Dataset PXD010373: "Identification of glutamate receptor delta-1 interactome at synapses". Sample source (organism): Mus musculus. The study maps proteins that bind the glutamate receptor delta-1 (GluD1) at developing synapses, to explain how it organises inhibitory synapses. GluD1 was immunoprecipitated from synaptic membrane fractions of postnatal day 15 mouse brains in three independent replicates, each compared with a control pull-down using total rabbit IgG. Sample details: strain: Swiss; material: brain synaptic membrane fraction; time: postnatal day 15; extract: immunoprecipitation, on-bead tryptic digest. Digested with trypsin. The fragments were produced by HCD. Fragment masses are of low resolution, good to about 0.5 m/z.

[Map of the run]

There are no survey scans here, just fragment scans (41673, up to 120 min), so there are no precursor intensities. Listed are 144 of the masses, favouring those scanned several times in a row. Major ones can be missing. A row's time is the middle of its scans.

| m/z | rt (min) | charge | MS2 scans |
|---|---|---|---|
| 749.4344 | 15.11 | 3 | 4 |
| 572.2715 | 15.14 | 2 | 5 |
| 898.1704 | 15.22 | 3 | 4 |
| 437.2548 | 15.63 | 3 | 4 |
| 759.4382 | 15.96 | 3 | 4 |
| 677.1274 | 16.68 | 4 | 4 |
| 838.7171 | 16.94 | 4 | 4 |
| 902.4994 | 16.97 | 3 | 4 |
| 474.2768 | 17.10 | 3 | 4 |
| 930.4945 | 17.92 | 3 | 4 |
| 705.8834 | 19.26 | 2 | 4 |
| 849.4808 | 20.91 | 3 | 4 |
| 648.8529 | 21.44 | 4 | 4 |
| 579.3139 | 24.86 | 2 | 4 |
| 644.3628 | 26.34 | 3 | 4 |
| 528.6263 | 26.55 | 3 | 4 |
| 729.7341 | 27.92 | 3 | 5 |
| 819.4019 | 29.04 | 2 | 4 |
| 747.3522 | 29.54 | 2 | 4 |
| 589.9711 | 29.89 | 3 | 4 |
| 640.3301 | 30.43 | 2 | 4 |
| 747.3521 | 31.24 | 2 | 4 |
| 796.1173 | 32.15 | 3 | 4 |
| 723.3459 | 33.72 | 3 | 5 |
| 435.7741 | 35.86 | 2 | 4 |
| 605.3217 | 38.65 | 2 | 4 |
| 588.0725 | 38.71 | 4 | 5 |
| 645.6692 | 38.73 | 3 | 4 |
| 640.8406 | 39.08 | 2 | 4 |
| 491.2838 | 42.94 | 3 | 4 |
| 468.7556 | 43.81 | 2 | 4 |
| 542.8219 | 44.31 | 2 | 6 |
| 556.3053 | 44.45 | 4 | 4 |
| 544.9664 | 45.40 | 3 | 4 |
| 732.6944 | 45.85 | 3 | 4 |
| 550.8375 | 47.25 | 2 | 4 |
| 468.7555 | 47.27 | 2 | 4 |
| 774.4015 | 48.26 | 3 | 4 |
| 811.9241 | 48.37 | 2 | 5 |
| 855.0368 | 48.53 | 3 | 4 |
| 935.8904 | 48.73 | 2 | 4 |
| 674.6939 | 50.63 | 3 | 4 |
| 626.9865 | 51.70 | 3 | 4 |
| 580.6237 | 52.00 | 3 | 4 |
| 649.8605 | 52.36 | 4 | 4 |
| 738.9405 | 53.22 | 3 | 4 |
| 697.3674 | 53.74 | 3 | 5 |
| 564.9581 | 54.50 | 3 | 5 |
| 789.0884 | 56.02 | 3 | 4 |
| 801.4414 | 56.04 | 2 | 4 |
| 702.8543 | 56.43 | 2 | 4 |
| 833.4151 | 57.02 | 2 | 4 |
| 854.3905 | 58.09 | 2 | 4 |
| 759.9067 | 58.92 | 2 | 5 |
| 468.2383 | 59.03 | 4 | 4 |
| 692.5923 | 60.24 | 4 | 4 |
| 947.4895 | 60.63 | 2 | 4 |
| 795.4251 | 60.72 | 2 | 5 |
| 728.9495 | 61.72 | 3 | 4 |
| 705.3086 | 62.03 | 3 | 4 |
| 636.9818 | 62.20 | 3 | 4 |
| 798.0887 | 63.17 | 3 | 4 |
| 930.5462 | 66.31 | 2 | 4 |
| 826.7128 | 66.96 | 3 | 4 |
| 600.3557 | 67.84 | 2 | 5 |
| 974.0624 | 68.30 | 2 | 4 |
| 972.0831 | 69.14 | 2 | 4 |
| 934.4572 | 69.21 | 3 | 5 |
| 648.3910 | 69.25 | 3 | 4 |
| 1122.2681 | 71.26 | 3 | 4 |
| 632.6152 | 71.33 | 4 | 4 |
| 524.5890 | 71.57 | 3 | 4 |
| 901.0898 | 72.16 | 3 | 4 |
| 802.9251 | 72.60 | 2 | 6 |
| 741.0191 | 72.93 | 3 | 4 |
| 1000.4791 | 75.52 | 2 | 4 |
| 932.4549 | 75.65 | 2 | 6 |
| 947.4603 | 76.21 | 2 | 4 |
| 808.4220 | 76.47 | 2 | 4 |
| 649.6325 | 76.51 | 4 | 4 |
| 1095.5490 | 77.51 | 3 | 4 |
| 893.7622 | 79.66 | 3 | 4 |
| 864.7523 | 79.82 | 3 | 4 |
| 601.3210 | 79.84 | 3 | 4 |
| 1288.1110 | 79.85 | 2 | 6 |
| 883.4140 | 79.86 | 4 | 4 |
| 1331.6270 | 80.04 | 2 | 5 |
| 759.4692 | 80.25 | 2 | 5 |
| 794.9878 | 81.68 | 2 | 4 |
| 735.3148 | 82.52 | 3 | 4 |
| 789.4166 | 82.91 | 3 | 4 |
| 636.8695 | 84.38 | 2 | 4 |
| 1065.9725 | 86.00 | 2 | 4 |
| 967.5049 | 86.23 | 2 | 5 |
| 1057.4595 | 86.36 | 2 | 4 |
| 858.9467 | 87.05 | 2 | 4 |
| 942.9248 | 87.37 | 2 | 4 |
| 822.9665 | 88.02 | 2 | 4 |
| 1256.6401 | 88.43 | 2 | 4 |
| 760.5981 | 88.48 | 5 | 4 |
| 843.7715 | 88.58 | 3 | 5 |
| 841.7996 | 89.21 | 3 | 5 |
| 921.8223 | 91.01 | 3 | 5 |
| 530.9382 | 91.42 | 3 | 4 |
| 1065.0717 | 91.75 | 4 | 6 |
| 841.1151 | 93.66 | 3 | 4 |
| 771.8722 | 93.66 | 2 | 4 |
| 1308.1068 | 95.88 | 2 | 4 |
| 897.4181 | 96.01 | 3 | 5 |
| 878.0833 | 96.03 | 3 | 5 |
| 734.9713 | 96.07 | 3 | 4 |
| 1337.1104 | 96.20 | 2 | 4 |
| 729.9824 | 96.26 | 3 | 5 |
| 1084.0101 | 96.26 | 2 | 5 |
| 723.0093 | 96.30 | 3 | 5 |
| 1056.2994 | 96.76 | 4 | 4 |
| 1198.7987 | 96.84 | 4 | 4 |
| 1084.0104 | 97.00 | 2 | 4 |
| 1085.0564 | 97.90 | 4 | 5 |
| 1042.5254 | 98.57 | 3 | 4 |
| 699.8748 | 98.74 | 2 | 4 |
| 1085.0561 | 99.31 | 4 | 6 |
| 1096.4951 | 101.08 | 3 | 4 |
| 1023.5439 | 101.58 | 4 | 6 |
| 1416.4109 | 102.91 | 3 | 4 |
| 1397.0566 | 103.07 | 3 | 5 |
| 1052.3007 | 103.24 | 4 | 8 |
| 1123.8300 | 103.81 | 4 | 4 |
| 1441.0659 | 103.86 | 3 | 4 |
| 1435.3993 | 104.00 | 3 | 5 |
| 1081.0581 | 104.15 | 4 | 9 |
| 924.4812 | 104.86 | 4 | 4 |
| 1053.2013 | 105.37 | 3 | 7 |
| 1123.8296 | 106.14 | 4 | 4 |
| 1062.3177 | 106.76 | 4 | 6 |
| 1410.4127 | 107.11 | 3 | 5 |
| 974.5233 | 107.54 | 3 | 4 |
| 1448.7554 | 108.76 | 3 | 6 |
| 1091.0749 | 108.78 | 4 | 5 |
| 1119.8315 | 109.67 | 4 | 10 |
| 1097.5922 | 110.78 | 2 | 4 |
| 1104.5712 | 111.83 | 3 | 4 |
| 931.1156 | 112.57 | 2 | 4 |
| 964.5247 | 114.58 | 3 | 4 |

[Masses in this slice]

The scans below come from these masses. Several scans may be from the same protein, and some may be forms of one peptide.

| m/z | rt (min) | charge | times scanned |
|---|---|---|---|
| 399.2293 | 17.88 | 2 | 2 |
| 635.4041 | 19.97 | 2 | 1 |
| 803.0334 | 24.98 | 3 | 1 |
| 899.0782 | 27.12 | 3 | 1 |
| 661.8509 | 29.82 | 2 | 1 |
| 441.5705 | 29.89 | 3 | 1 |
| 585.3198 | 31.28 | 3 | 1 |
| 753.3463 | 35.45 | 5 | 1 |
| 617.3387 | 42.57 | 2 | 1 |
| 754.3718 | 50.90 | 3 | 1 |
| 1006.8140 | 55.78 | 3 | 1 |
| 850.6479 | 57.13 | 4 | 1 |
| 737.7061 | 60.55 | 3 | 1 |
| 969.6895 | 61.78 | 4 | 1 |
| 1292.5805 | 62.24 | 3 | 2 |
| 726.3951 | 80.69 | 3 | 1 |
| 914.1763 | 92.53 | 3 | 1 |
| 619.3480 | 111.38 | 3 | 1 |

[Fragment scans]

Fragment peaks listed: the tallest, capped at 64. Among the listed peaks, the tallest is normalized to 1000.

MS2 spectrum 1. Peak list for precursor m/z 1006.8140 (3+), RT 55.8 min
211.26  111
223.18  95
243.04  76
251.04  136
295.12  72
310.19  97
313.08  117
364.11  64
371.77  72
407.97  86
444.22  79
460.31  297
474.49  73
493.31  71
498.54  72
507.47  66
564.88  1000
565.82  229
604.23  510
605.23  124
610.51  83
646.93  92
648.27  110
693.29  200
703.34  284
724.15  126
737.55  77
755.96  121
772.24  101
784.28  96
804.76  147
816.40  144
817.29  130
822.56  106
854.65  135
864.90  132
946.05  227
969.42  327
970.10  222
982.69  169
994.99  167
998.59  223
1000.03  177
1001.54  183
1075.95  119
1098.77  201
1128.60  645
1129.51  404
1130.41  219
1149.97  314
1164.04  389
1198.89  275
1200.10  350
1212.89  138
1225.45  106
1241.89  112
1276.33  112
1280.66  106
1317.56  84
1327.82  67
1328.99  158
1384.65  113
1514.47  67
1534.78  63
Proposed peptide: SYLEEAPERSEGVQDAEPQSLVGSPSTR (secure, 99%)
Peak labels: {"a2": 223.18, "b2": 251.04, "b3": 364.11, "y4": 460.31, "b4": 493.31, "y11 2+": 564.88, "y6": 604.23, "y6 iso1": 605.23, "b6": 693.29, "y7": 703.34, "b7-H2O": 772.24, "y8": 816.40, "y17 2+": 864.90, "b17 2+": 946.05, "y11": 1128.60, "y11 iso1": 1129.51, "b21-NH3 2+ or b21-H2O 2+": 1149.97, "y22 2+": 1164.04, "b25 2+": 1328.99, "y26 2+": 1384.65}

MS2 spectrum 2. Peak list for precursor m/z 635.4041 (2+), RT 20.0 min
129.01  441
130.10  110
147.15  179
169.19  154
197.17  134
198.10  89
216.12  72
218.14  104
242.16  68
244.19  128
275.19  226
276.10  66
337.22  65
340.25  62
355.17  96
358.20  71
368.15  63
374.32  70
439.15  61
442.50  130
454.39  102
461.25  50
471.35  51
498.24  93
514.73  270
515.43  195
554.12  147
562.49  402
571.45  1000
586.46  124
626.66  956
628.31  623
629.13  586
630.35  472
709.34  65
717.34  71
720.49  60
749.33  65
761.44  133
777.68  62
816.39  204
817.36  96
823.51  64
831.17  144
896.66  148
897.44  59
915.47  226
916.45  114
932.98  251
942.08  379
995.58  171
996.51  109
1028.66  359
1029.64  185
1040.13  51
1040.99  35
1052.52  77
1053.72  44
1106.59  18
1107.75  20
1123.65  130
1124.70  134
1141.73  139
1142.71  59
Proposed peptide: KLLVQRASVGAK (secure, 99%)
Peak labels: {"y1": 147.15, "y2": 218.14, "b2": 242.16, "y3": 275.19, "b3-H2O": 337.22, "b3": 355.17, "y4": 374.32, "b4": 454.39, "y5": 461.25, "b11 2+ or y11-H2O 2+": 562.49, "y11 2+": 571.45, "precursor-H2O 2+": 626.66, "b6-H2O": 720.49, "y8": 816.39, "y8 iso1": 817.36, "b8": 896.66, "y9": 915.47, "y9 iso1": 916.45, "b9": 995.58, "b9 iso1": 996.51, "y10": 1028.66, "y10 iso1": 1029.64, "b11-NH3": 1106.59, "b11": 1123.65, "y11-NH3": 1124.70, "y11": 1141.73, "y11 iso1": 1142.71}

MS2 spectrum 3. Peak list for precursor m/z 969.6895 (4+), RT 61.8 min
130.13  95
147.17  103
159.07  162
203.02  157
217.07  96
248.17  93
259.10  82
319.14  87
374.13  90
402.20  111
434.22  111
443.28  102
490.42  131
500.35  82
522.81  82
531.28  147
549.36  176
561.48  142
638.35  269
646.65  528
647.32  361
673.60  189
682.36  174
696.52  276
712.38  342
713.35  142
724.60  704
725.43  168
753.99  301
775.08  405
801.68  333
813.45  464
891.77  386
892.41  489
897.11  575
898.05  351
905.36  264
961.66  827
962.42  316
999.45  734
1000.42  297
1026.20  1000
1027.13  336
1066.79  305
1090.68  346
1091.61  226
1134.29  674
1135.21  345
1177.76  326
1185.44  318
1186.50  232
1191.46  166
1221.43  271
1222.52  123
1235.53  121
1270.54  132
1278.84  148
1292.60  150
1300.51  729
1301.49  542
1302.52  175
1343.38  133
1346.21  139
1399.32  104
Proposed peptide: AMAQEDSESLEEDSSSEEEDETPAQATPLGRLPQAK (secure, 99%)
Peak labels: {"y1-NH3": 130.13, "y1": 147.17, "b2": 203.02, "a4": 374.13, "b4": 402.20, "y4": 443.28, "y9 2+": 490.42, "b5": 531.28, "y6": 712.38, "y6 iso1": 713.35, "y14 2+": 724.60, "y15 2+": 775.08, "y17 2+": 897.11, "y18 2+": 961.66, "y19 2+": 1026.20, "y20 2+": 1090.68, "y21 2+": 1134.29, "y22 2+": 1177.76, "b11": 1191.46, "y23 2+": 1221.43, "y24 2+": 1278.84, "a12": 1292.60, "y25 2+": 1343.38}

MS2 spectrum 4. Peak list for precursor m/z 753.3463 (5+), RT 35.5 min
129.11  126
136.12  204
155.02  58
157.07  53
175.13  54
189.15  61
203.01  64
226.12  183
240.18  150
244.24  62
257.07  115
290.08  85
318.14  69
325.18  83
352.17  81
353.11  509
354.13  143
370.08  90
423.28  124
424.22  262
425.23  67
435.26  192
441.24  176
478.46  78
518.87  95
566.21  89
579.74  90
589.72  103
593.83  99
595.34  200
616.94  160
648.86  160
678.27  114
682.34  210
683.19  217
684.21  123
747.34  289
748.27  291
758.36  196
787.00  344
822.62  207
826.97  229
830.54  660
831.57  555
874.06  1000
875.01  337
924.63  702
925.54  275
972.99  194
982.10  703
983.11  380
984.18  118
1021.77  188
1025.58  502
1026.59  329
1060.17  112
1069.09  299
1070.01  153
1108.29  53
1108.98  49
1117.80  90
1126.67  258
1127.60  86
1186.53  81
Proposed peptide: QQLAPGYPKAPGSSEDSSDTSSEDEEDAKRPQMPK (probable, 90%)
Peak labels: {"y1-H2O or b2 2+": 129.11, "imm. Y": 136.12, "y2-H2O": 226.12, "b2-NH3": 240.18, "y2": 244.24, "b2": 257.07, "b3-H2O": 352.17, "b3-NH3": 353.11, "b3-NH3 iso1": 354.13, "b3": 370.08, "b4-H2O": 423.28, "b4-NH3": 424.22, "b4-NH3 iso1": 425.23, "b4": 441.24, "y8 2+": 478.46, "b6": 595.34, "b7": 758.36, "y13 2+": 787.00, "y14 2+": 830.54, "y15 2+": 874.06, "y16 2+": 924.63, "y17 2+": 982.10, "y18 2+": 1025.58, "y19-H2O 2+": 1060.17, "y19 2+": 1069.09, "y31 3+": 1108.29, "y20 2+": 1126.67}

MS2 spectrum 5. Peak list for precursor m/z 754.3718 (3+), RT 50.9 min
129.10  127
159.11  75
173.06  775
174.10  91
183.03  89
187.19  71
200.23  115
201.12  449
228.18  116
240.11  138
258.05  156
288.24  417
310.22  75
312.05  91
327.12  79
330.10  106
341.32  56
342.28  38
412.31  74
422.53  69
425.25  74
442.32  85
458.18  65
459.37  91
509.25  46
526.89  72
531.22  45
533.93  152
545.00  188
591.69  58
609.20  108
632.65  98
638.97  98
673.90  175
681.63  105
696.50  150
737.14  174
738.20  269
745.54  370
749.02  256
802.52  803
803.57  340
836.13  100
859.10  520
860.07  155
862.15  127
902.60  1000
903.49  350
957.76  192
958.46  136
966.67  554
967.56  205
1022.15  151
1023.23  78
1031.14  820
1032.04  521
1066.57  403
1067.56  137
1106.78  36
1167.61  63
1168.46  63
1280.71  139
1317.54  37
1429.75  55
Proposed peptide: SIEQSIEQEEGLNRSSADLR (secure, 99%)
Peak labels: {"a2": 173.06, "b2-H2O": 183.03, "b2": 201.12, "y2": 288.24, "b3-H2O": 312.05, "b3": 330.10, "b4": 458.18, "y10 2+": 545.00, "y11 2+": 609.20, "y12 2+": 673.90, "y13 2+": 738.20, "y14 2+": 802.52, "y15 2+": 859.10, "y16 2+": 902.60, "y17 2+": 966.67, "y18-H2O 2+": 1022.15, "y18 2+": 1031.14}

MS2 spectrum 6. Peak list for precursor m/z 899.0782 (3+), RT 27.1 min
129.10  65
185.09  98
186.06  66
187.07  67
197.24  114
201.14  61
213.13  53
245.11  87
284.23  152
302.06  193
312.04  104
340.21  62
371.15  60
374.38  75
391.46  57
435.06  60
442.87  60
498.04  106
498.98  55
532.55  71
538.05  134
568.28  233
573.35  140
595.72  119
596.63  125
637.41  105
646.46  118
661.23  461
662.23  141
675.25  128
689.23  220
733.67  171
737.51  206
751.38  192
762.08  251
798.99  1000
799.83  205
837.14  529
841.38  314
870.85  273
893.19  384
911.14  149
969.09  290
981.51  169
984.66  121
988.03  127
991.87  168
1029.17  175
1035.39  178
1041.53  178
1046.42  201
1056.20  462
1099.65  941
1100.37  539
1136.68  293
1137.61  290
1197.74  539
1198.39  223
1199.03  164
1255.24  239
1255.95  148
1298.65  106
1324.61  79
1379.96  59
Proposed peptide: VSDPVSSSESSDQEKEEEAATERAK (probable, 90%)
Peak labels: {"y1-H2O": 129.10, "b2": 187.07, "y2-NH3": 201.14, "b3": 302.06, "a4": 371.15, "y3": 374.38, "y17 3+": 646.46, "y6": 675.25, "y20 3+": 733.67, "y22 3+": 798.99, "y23 3+": 837.14, "precursor-H2O 3+": 893.19, "b17 2+": 911.14, "y17 2+": 969.09, "b20 2+": 1046.42, "y19 2+": 1056.20, "y20 2+": 1099.65, "y22 2+": 1197.74, "y23 2+": 1255.24, "y24 2+": 1298.65}

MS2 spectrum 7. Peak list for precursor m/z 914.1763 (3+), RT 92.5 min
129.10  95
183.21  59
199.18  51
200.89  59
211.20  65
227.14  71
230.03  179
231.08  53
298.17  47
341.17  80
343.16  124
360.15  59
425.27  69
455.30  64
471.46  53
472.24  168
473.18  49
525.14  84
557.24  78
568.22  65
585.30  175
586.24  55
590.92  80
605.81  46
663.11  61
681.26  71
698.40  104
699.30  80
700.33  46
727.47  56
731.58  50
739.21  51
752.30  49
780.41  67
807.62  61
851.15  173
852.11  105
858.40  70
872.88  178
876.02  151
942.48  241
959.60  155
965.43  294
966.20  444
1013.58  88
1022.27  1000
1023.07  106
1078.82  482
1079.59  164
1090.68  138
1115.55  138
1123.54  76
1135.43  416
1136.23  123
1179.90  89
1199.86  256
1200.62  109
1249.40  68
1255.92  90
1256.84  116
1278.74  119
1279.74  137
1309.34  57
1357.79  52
Proposed peptide: DNLELILTQSVDEIGVRGDLVSVKK (probable, 90%)
Peak labels: {"y1-H2O": 129.10, "b2": 230.03, "b3": 343.16, "b4-NH3": 455.30, "b4": 472.24, "b4 iso1": 473.18, "b5-NH3": 568.22, "b5": 585.30, "b5 iso1": 586.24, "b6-NH3": 681.26, "b6": 698.40, "y15 2+": 807.62, "y16 2+": 851.15, "y24 3+": 876.02, "y18 2+": 965.43, "y19 2+": 1022.27, "y20 2+": 1078.82, "y21 2+": 1135.43, "y22 2+": 1199.86}

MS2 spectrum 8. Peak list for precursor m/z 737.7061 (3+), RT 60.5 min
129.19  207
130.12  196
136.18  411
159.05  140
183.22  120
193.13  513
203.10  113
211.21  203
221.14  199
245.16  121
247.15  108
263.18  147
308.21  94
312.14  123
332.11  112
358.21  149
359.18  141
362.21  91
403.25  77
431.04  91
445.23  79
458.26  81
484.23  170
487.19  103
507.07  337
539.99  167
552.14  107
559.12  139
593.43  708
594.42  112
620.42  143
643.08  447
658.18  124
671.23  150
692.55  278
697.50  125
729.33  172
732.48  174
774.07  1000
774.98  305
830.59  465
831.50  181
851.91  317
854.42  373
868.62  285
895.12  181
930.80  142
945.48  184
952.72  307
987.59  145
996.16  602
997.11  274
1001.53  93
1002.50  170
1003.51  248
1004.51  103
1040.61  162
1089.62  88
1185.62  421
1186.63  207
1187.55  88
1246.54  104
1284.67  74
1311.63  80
Proposed peptide: GYSDEIYVVPDDSQNRIIK (secure, 98%)
Peak labels: {"y1-H2O": 129.19, "imm. Y": 136.18, "a2": 193.13, "b2-H2O": 203.10, "b2": 221.14, "b3": 308.21, "b5": 552.14, "y10 2+": 593.43, "y11 2+": 643.08, "y12 2+": 692.55, "y13 2+": 774.07, "y14 2+": 830.59, "y15 2+": 895.12, "y16 2+": 952.72, "y17 2+": 996.16, "y10": 1185.62, "y10 iso1": 1186.63, "y11": 1284.67}

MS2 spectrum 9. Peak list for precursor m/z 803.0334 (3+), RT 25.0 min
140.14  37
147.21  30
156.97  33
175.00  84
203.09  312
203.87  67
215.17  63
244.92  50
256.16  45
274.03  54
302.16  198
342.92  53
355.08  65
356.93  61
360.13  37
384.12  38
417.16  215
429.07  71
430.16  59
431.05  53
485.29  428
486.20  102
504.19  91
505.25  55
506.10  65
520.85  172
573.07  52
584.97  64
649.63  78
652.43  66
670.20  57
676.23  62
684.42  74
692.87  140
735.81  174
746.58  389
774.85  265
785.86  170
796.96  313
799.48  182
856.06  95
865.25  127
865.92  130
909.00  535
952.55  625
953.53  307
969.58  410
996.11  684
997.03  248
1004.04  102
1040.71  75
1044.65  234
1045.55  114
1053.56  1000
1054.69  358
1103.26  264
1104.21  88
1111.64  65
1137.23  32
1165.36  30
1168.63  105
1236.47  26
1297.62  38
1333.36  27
Proposed peptide: SDVDSSSESESEGAAPSTPRVQGK (secure, 99%)
Peak labels: {"y1": 147.21, "a2": 175.00, "b2": 203.09, "b3": 302.16, "y6 2+": 342.92, "b4": 417.16, "y9 2+": 485.29, "b5": 504.19, "y10 2+": 520.85, "y12 2+": 584.97, "y13 2+": 649.63, "y14 2+": 692.87, "y22 3+": 735.81, "precursor-H2O 3+": 796.96, "y17 2+": 865.25, "y18 2+": 909.00, "y19 2+": 952.55, "y9": 969.58, "y20 2+": 996.11, "y10": 1040.71, "y21-H2O 2+": 1044.65, "y21 2+": 1053.56, "y22 2+": 1103.26, "y11": 1111.64, "y12": 1168.63, "y13": 1297.62}

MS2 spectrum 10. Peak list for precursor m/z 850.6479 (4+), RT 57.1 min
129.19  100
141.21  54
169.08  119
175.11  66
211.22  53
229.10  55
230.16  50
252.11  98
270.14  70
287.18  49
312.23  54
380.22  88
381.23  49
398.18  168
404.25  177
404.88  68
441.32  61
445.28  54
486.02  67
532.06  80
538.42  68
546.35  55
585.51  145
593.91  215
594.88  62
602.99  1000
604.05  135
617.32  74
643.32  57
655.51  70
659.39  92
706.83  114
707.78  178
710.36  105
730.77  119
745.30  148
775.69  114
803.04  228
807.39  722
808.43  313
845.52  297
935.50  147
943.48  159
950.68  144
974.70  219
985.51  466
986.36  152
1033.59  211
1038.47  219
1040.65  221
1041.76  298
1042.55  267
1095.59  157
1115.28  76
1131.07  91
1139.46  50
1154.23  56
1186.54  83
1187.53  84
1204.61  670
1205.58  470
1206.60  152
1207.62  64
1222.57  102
Proposed peptide: KASGTTAQSSSSESEDGDEDLIPATQPSTYALR (secure, 99%)
Peak labels: {"y1": 175.11, "b3": 287.18, "y5 2+": 312.23, "y7 2+": 404.25, "b5": 445.28, "b6": 546.35, "y11 2+": 602.99, "b7": 617.32, "b14 2+": 655.51, "y12 2+": 659.39, "y6": 710.36, "b8": 745.30, "y7": 807.39, "y7 iso1": 808.43, "y8": 935.50, "b20 2+": 985.51, "b21 2+": 1041.76, "y21 2+": 1154.23, "y11-H2O": 1186.54, "y11-NH3": 1187.53, "y11": 1204.61, "y11 iso1": 1205.58, "b13": 1222.57}

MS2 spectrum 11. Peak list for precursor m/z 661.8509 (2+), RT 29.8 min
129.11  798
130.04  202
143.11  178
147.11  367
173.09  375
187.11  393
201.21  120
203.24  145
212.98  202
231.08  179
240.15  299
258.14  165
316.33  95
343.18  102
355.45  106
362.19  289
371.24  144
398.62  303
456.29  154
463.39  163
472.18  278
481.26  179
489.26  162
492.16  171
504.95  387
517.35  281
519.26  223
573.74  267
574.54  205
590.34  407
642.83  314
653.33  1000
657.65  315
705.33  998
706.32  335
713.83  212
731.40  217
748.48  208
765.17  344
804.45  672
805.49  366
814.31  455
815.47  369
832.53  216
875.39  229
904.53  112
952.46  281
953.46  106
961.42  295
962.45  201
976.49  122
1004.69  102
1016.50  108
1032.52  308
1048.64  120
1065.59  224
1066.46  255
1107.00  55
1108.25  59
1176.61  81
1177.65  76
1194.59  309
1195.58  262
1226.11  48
Proposed peptide: KELNSFLESQK (secure, 99%)
Peak labels: {"y1-H2O": 129.11, "y1": 147.11, "b2-H2O": 240.15, "b2": 258.14, "a3": 343.18, "y3": 362.19, "b3": 371.24, "b8 2+": 481.26, "b7": 832.53, "y8": 952.46, "y8 iso1": 953.46, "b8": 961.42, "b8 iso1": 962.45, "y9": 1065.59, "b10": 1176.61, "y10": 1194.59, "y10 iso1": 1195.58}

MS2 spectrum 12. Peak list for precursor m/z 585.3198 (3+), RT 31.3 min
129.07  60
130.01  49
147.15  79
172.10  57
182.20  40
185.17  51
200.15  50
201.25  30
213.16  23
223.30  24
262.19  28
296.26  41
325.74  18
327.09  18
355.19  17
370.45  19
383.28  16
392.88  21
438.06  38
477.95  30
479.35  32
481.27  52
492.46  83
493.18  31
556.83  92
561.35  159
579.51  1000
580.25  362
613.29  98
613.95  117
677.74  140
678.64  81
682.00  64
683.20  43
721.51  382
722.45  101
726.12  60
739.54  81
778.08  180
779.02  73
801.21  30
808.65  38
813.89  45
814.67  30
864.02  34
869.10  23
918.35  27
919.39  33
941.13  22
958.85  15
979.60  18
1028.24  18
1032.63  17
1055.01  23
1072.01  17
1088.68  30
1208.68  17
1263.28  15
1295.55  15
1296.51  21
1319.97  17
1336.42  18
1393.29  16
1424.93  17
Proposed peptide: QALSEIETRHSEIIK (secure, 99%)
Peak labels: {"y1-H2O": 129.07, "y1": 147.15, "a2": 172.10, "b2-H2O": 182.20, "b2": 200.15, "b3-NH3": 296.26, "y8 2+": 492.46, "y9 2+": 556.83, "precursor-H2O 3+": 579.51, "y10 2+": 613.29, "y11 2+": 677.74, "y12 2+": 721.51, "y13 2+": 778.08}

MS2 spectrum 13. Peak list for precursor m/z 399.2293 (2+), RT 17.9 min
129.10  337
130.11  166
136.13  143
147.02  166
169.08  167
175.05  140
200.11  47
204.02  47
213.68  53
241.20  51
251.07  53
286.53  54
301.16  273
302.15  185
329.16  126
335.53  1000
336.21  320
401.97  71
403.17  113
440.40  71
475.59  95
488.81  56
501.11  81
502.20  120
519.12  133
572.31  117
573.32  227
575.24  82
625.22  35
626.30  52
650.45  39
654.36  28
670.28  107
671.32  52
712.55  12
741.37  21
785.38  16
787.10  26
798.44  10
Proposed peptide: GAPAVTPGK (probable, 95%)
Peak labels: {"b2": 129.10, "y1": 147.02, "y2": 204.02, "y5 2+": 251.07, "y6 2+": 286.53, "y3": 301.16, "y7 2+": 335.53, "y5": 501.11, "y6": 572.31}

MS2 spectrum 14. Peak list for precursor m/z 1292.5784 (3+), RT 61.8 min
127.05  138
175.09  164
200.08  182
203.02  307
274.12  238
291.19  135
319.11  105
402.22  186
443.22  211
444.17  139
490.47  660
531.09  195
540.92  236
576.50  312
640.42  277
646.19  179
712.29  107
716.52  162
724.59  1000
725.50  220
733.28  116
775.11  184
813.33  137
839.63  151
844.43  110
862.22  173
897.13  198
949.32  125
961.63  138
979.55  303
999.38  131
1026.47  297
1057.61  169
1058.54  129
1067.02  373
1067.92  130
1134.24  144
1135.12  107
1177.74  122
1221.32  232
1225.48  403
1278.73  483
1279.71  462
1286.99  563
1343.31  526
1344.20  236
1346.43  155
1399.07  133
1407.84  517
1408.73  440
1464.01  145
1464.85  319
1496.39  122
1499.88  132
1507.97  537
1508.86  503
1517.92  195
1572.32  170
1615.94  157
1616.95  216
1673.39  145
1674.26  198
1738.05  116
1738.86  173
The same neutral mass as scan 3, at another charge and at about the same time. The peaks in common include that scan's y17 2+, y18 2+, y19 2+, y21 2+, y22 2+, y23 2+, y24 2+ and y25 2+.
Proposed peptide: AMAQEDSESLEEDSSSEEEDETPAQATPLGRLPQAK (secure, 99%)
Peak labels: {"a2": 175.09, "y2-H2O": 200.08, "b2": 203.02, "b3": 274.12, "b4": 402.22, "y4": 443.22, "y9 2+": 490.47, "b5": 531.09, "y10 2+": 540.92, "y11 2+": 576.50, "y12 2+": 640.42, "b6": 646.19, "y6": 712.29, "y14 2+": 724.59, "b7": 733.28, "y15 2+": 775.11, "y16 2+": 839.63, "b8": 862.22, "y17 2+": 897.13, "b9": 949.32, "y18 2+": 961.63, "y9": 979.55, "y19 2+": 1026.47, "y21 2+": 1134.24, "y22 2+": 1177.74, "y23 2+": 1221.32, "y34 3+": 1225.48, "y24 2+": 1278.73, "y12": 1279.71, "y25 2+": 1343.31, "y26 2+": 1407.84, "y27 2+": 1464.01, "y28 2+": 1507.97, "y29 2+": 1572.32, "y30 2+": 1615.94, "y31 2+": 1673.39, "y32 2+": 1738.05}

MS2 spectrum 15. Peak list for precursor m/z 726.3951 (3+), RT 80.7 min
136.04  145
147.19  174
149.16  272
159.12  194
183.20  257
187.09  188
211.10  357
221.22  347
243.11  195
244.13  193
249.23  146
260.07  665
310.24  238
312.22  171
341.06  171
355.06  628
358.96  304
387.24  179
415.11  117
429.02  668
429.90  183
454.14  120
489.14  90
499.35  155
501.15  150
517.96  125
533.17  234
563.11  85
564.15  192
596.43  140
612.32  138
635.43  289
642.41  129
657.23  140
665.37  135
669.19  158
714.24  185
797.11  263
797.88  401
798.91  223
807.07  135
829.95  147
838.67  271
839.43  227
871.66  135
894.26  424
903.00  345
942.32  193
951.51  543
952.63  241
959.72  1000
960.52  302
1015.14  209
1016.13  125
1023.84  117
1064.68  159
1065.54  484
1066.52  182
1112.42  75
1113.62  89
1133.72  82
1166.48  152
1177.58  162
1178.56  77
Proposed peptide: MQLQQELELLNAYQSKIK (secure, 98%)
Peak labels: {"imm. Y": 136.04, "y1": 147.19, "y2-NH3 or b2-NH3": 243.11, "y2 or b2": 260.07, "b3-H2O": 355.06, "b4": 501.15, "y9 2+": 533.17, "b5-NH3": 612.32, "y15 2+": 903.00, "y8": 951.51, "y8 iso1": 952.63, "y16 2+ or b16 2+": 959.72, "y17 2+": 1023.84, "y9": 1064.68, "b9": 1113.62, "y10": 1177.58, "y10 iso1": 1178.56}

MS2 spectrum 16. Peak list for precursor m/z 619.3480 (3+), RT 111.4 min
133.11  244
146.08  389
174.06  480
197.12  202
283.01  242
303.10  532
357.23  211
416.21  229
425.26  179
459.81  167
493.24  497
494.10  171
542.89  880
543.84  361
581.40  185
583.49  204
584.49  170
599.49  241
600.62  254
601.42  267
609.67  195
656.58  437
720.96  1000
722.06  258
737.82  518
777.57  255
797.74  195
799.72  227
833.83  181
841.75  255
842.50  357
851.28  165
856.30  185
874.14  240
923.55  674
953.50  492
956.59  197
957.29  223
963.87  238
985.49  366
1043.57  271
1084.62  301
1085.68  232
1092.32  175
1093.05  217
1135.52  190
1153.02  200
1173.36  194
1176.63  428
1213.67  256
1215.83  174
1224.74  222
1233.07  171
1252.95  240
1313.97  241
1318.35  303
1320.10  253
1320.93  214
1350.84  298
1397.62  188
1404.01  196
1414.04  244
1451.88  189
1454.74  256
Proposed peptide: [Acetyl]-MELENIVANTVLLKAR (secure, 99%)
Peak labels: {"a1": 146.08, "b1": 174.06, "b2": 303.10, "y3-NH3": 357.23, "b3": 416.21, "y9 2+": 493.24, "y10 2+": 542.89, "y11 2+": 599.49, "y5": 600.62, "y12 2+": 656.58, "y13 2+": 720.96, "y14 2+": 777.57, "b15 2+": 841.75, "y9": 985.49, "y10": 1084.62, "y10 iso1": 1085.68}

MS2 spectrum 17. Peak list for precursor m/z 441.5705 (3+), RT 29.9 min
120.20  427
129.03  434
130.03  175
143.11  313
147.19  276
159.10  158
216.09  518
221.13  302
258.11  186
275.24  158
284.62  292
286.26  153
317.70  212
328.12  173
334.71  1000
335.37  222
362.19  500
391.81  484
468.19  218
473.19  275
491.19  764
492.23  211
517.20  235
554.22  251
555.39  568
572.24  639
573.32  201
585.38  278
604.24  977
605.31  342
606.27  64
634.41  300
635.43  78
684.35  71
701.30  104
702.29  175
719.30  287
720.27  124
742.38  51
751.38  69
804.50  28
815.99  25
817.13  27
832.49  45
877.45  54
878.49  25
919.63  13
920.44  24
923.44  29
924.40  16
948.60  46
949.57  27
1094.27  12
Same neutral mass as scan 11, in a different charge state and at about the same time. Recurring here: scan 11's b2, b7, y1 and y3.
Proposed peptide: KELNSFLESQK (secure, 99%)
Peak labels: {"imm. F": 120.20, "y1-H2O": 129.03, "y1": 147.19, "b2": 258.11, "y2": 275.24, "y3": 362.19, "y4-H2O": 473.19, "y4": 491.19, "y4 iso1": 492.23, "b5-H2O": 554.22, "b5": 572.24, "b5 iso1": 573.32, "y5": 604.24, "y5 iso1": 605.31, "b6-H2O": 701.30, "b6-NH3": 702.29, "b6": 719.30, "b6 iso1": 720.27, "y6": 751.38, "b7": 832.49}

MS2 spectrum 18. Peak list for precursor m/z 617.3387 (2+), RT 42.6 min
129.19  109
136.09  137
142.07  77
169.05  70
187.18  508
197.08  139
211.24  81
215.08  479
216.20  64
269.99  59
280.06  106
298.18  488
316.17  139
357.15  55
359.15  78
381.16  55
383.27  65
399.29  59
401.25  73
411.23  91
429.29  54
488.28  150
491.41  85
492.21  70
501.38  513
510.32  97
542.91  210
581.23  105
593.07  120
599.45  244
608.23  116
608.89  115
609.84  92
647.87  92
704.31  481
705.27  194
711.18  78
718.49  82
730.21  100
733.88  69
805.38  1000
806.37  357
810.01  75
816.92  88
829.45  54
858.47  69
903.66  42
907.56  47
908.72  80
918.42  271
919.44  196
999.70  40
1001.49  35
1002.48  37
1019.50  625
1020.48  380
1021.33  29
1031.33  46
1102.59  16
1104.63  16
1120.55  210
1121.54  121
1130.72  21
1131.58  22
Proposed peptide: ITTLTSEERAL (secure, 99%)
Peak labels: {"a2": 187.18, "b2-H2O": 197.08, "b2": 215.08, "b3-H2O": 298.18, "b3": 316.17, "y3": 359.15, "a4": 401.25, "b4-H2O": 411.23, "b4": 429.29, "y4": 488.28, "y9-H2O 2+": 501.38, "y9 2+": 510.32, "precursor-H2O 2+": 608.23, "y6": 704.31, "y6 iso1": 705.27, "y7": 805.38, "y7 iso1": 806.37, "y8": 918.42, "y8 iso1": 919.44, "y9-H2O": 1001.49, "y9-NH3": 1002.48, "y9": 1019.50, "y9 iso1": 1020.48, "y10": 1120.55, "y10 iso1": 1121.54}

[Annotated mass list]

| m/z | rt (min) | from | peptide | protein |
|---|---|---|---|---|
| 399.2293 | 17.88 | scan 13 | GAPAVTPGK | Tcof1 |
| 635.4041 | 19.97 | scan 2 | KLLVQRASVGAK | U2af2 |
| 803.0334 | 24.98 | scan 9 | SDVDSSSESESEGAAPSTPRVQGK | Tcof1 |
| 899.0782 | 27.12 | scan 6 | VSDPVSSSESSDQEKEEEAATERAK | Tcof1 |
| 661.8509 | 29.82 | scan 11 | KELNSFLESQK | Taok1 |
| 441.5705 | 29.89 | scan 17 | KELNSFLESQK | Taok1 |
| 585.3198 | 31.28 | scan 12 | QALSEIETRHSEIIK | Stx1a |
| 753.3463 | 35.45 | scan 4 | QQLAPGYPKAPGSSEDSSDTSSEDEEDAKRPQMPK | a variant or close relative of Tcof1 |
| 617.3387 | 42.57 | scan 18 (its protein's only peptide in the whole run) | ITTLTSEERAL | Fam107a (rests on one peptide) |
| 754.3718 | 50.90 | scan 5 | SIEQSIEQEEGLNRSSADLR | Stx1a |
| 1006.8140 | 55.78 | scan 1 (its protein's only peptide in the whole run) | SYLEEAPERSEGVQDAEPQSLVGSPSTR | Arhgef12 (rests on one peptide) |
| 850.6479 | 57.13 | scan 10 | KASGTTAQSSSSESEDGDEDLIPATQPSTYALR | Tcof1 |
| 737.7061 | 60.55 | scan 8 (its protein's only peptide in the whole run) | GYSDEIYVVPDDSQNRIIK | Arhgap5 (rests on one peptide) |
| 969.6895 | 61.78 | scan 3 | AMAQEDSESLEEDSSSEEEDETPAQATPLGRLPQAK | Tcof1 |
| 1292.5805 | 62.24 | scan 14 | AMAQEDSESLEEDSSSEEEDETPAQATPLGRLPQAK | Tcof1 |
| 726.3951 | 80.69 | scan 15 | MQLQQELELLNAYQSKIK | Taok1 |
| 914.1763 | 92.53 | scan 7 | DNLELILTQSVDEIGVRGDLVSVKK | Mrpl9 |
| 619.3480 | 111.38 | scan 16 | [Acetyl]-MELENIVANTVLLKAR | Grk5 (or a close relative) |

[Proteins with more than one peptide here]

- Scans 3, 4, 6, 9, 10, 13 and 14: 6 peptides of Treacle protein (Tcof1, O08784) or of its close relatives.
- Scans 5 and 12: 2 peptides of Syntaxin-1A (Stx1a, O35526). These scans cover residues 95-114 and 190-204 of its 288 residues.
- Scans 11, 15 and 17: 2 peptides of Serine/threonine-protein kinase TAO1 (Taok1, Q5F2E8). These scans cover residues 546-556 and 803-820 of its 1001 residues.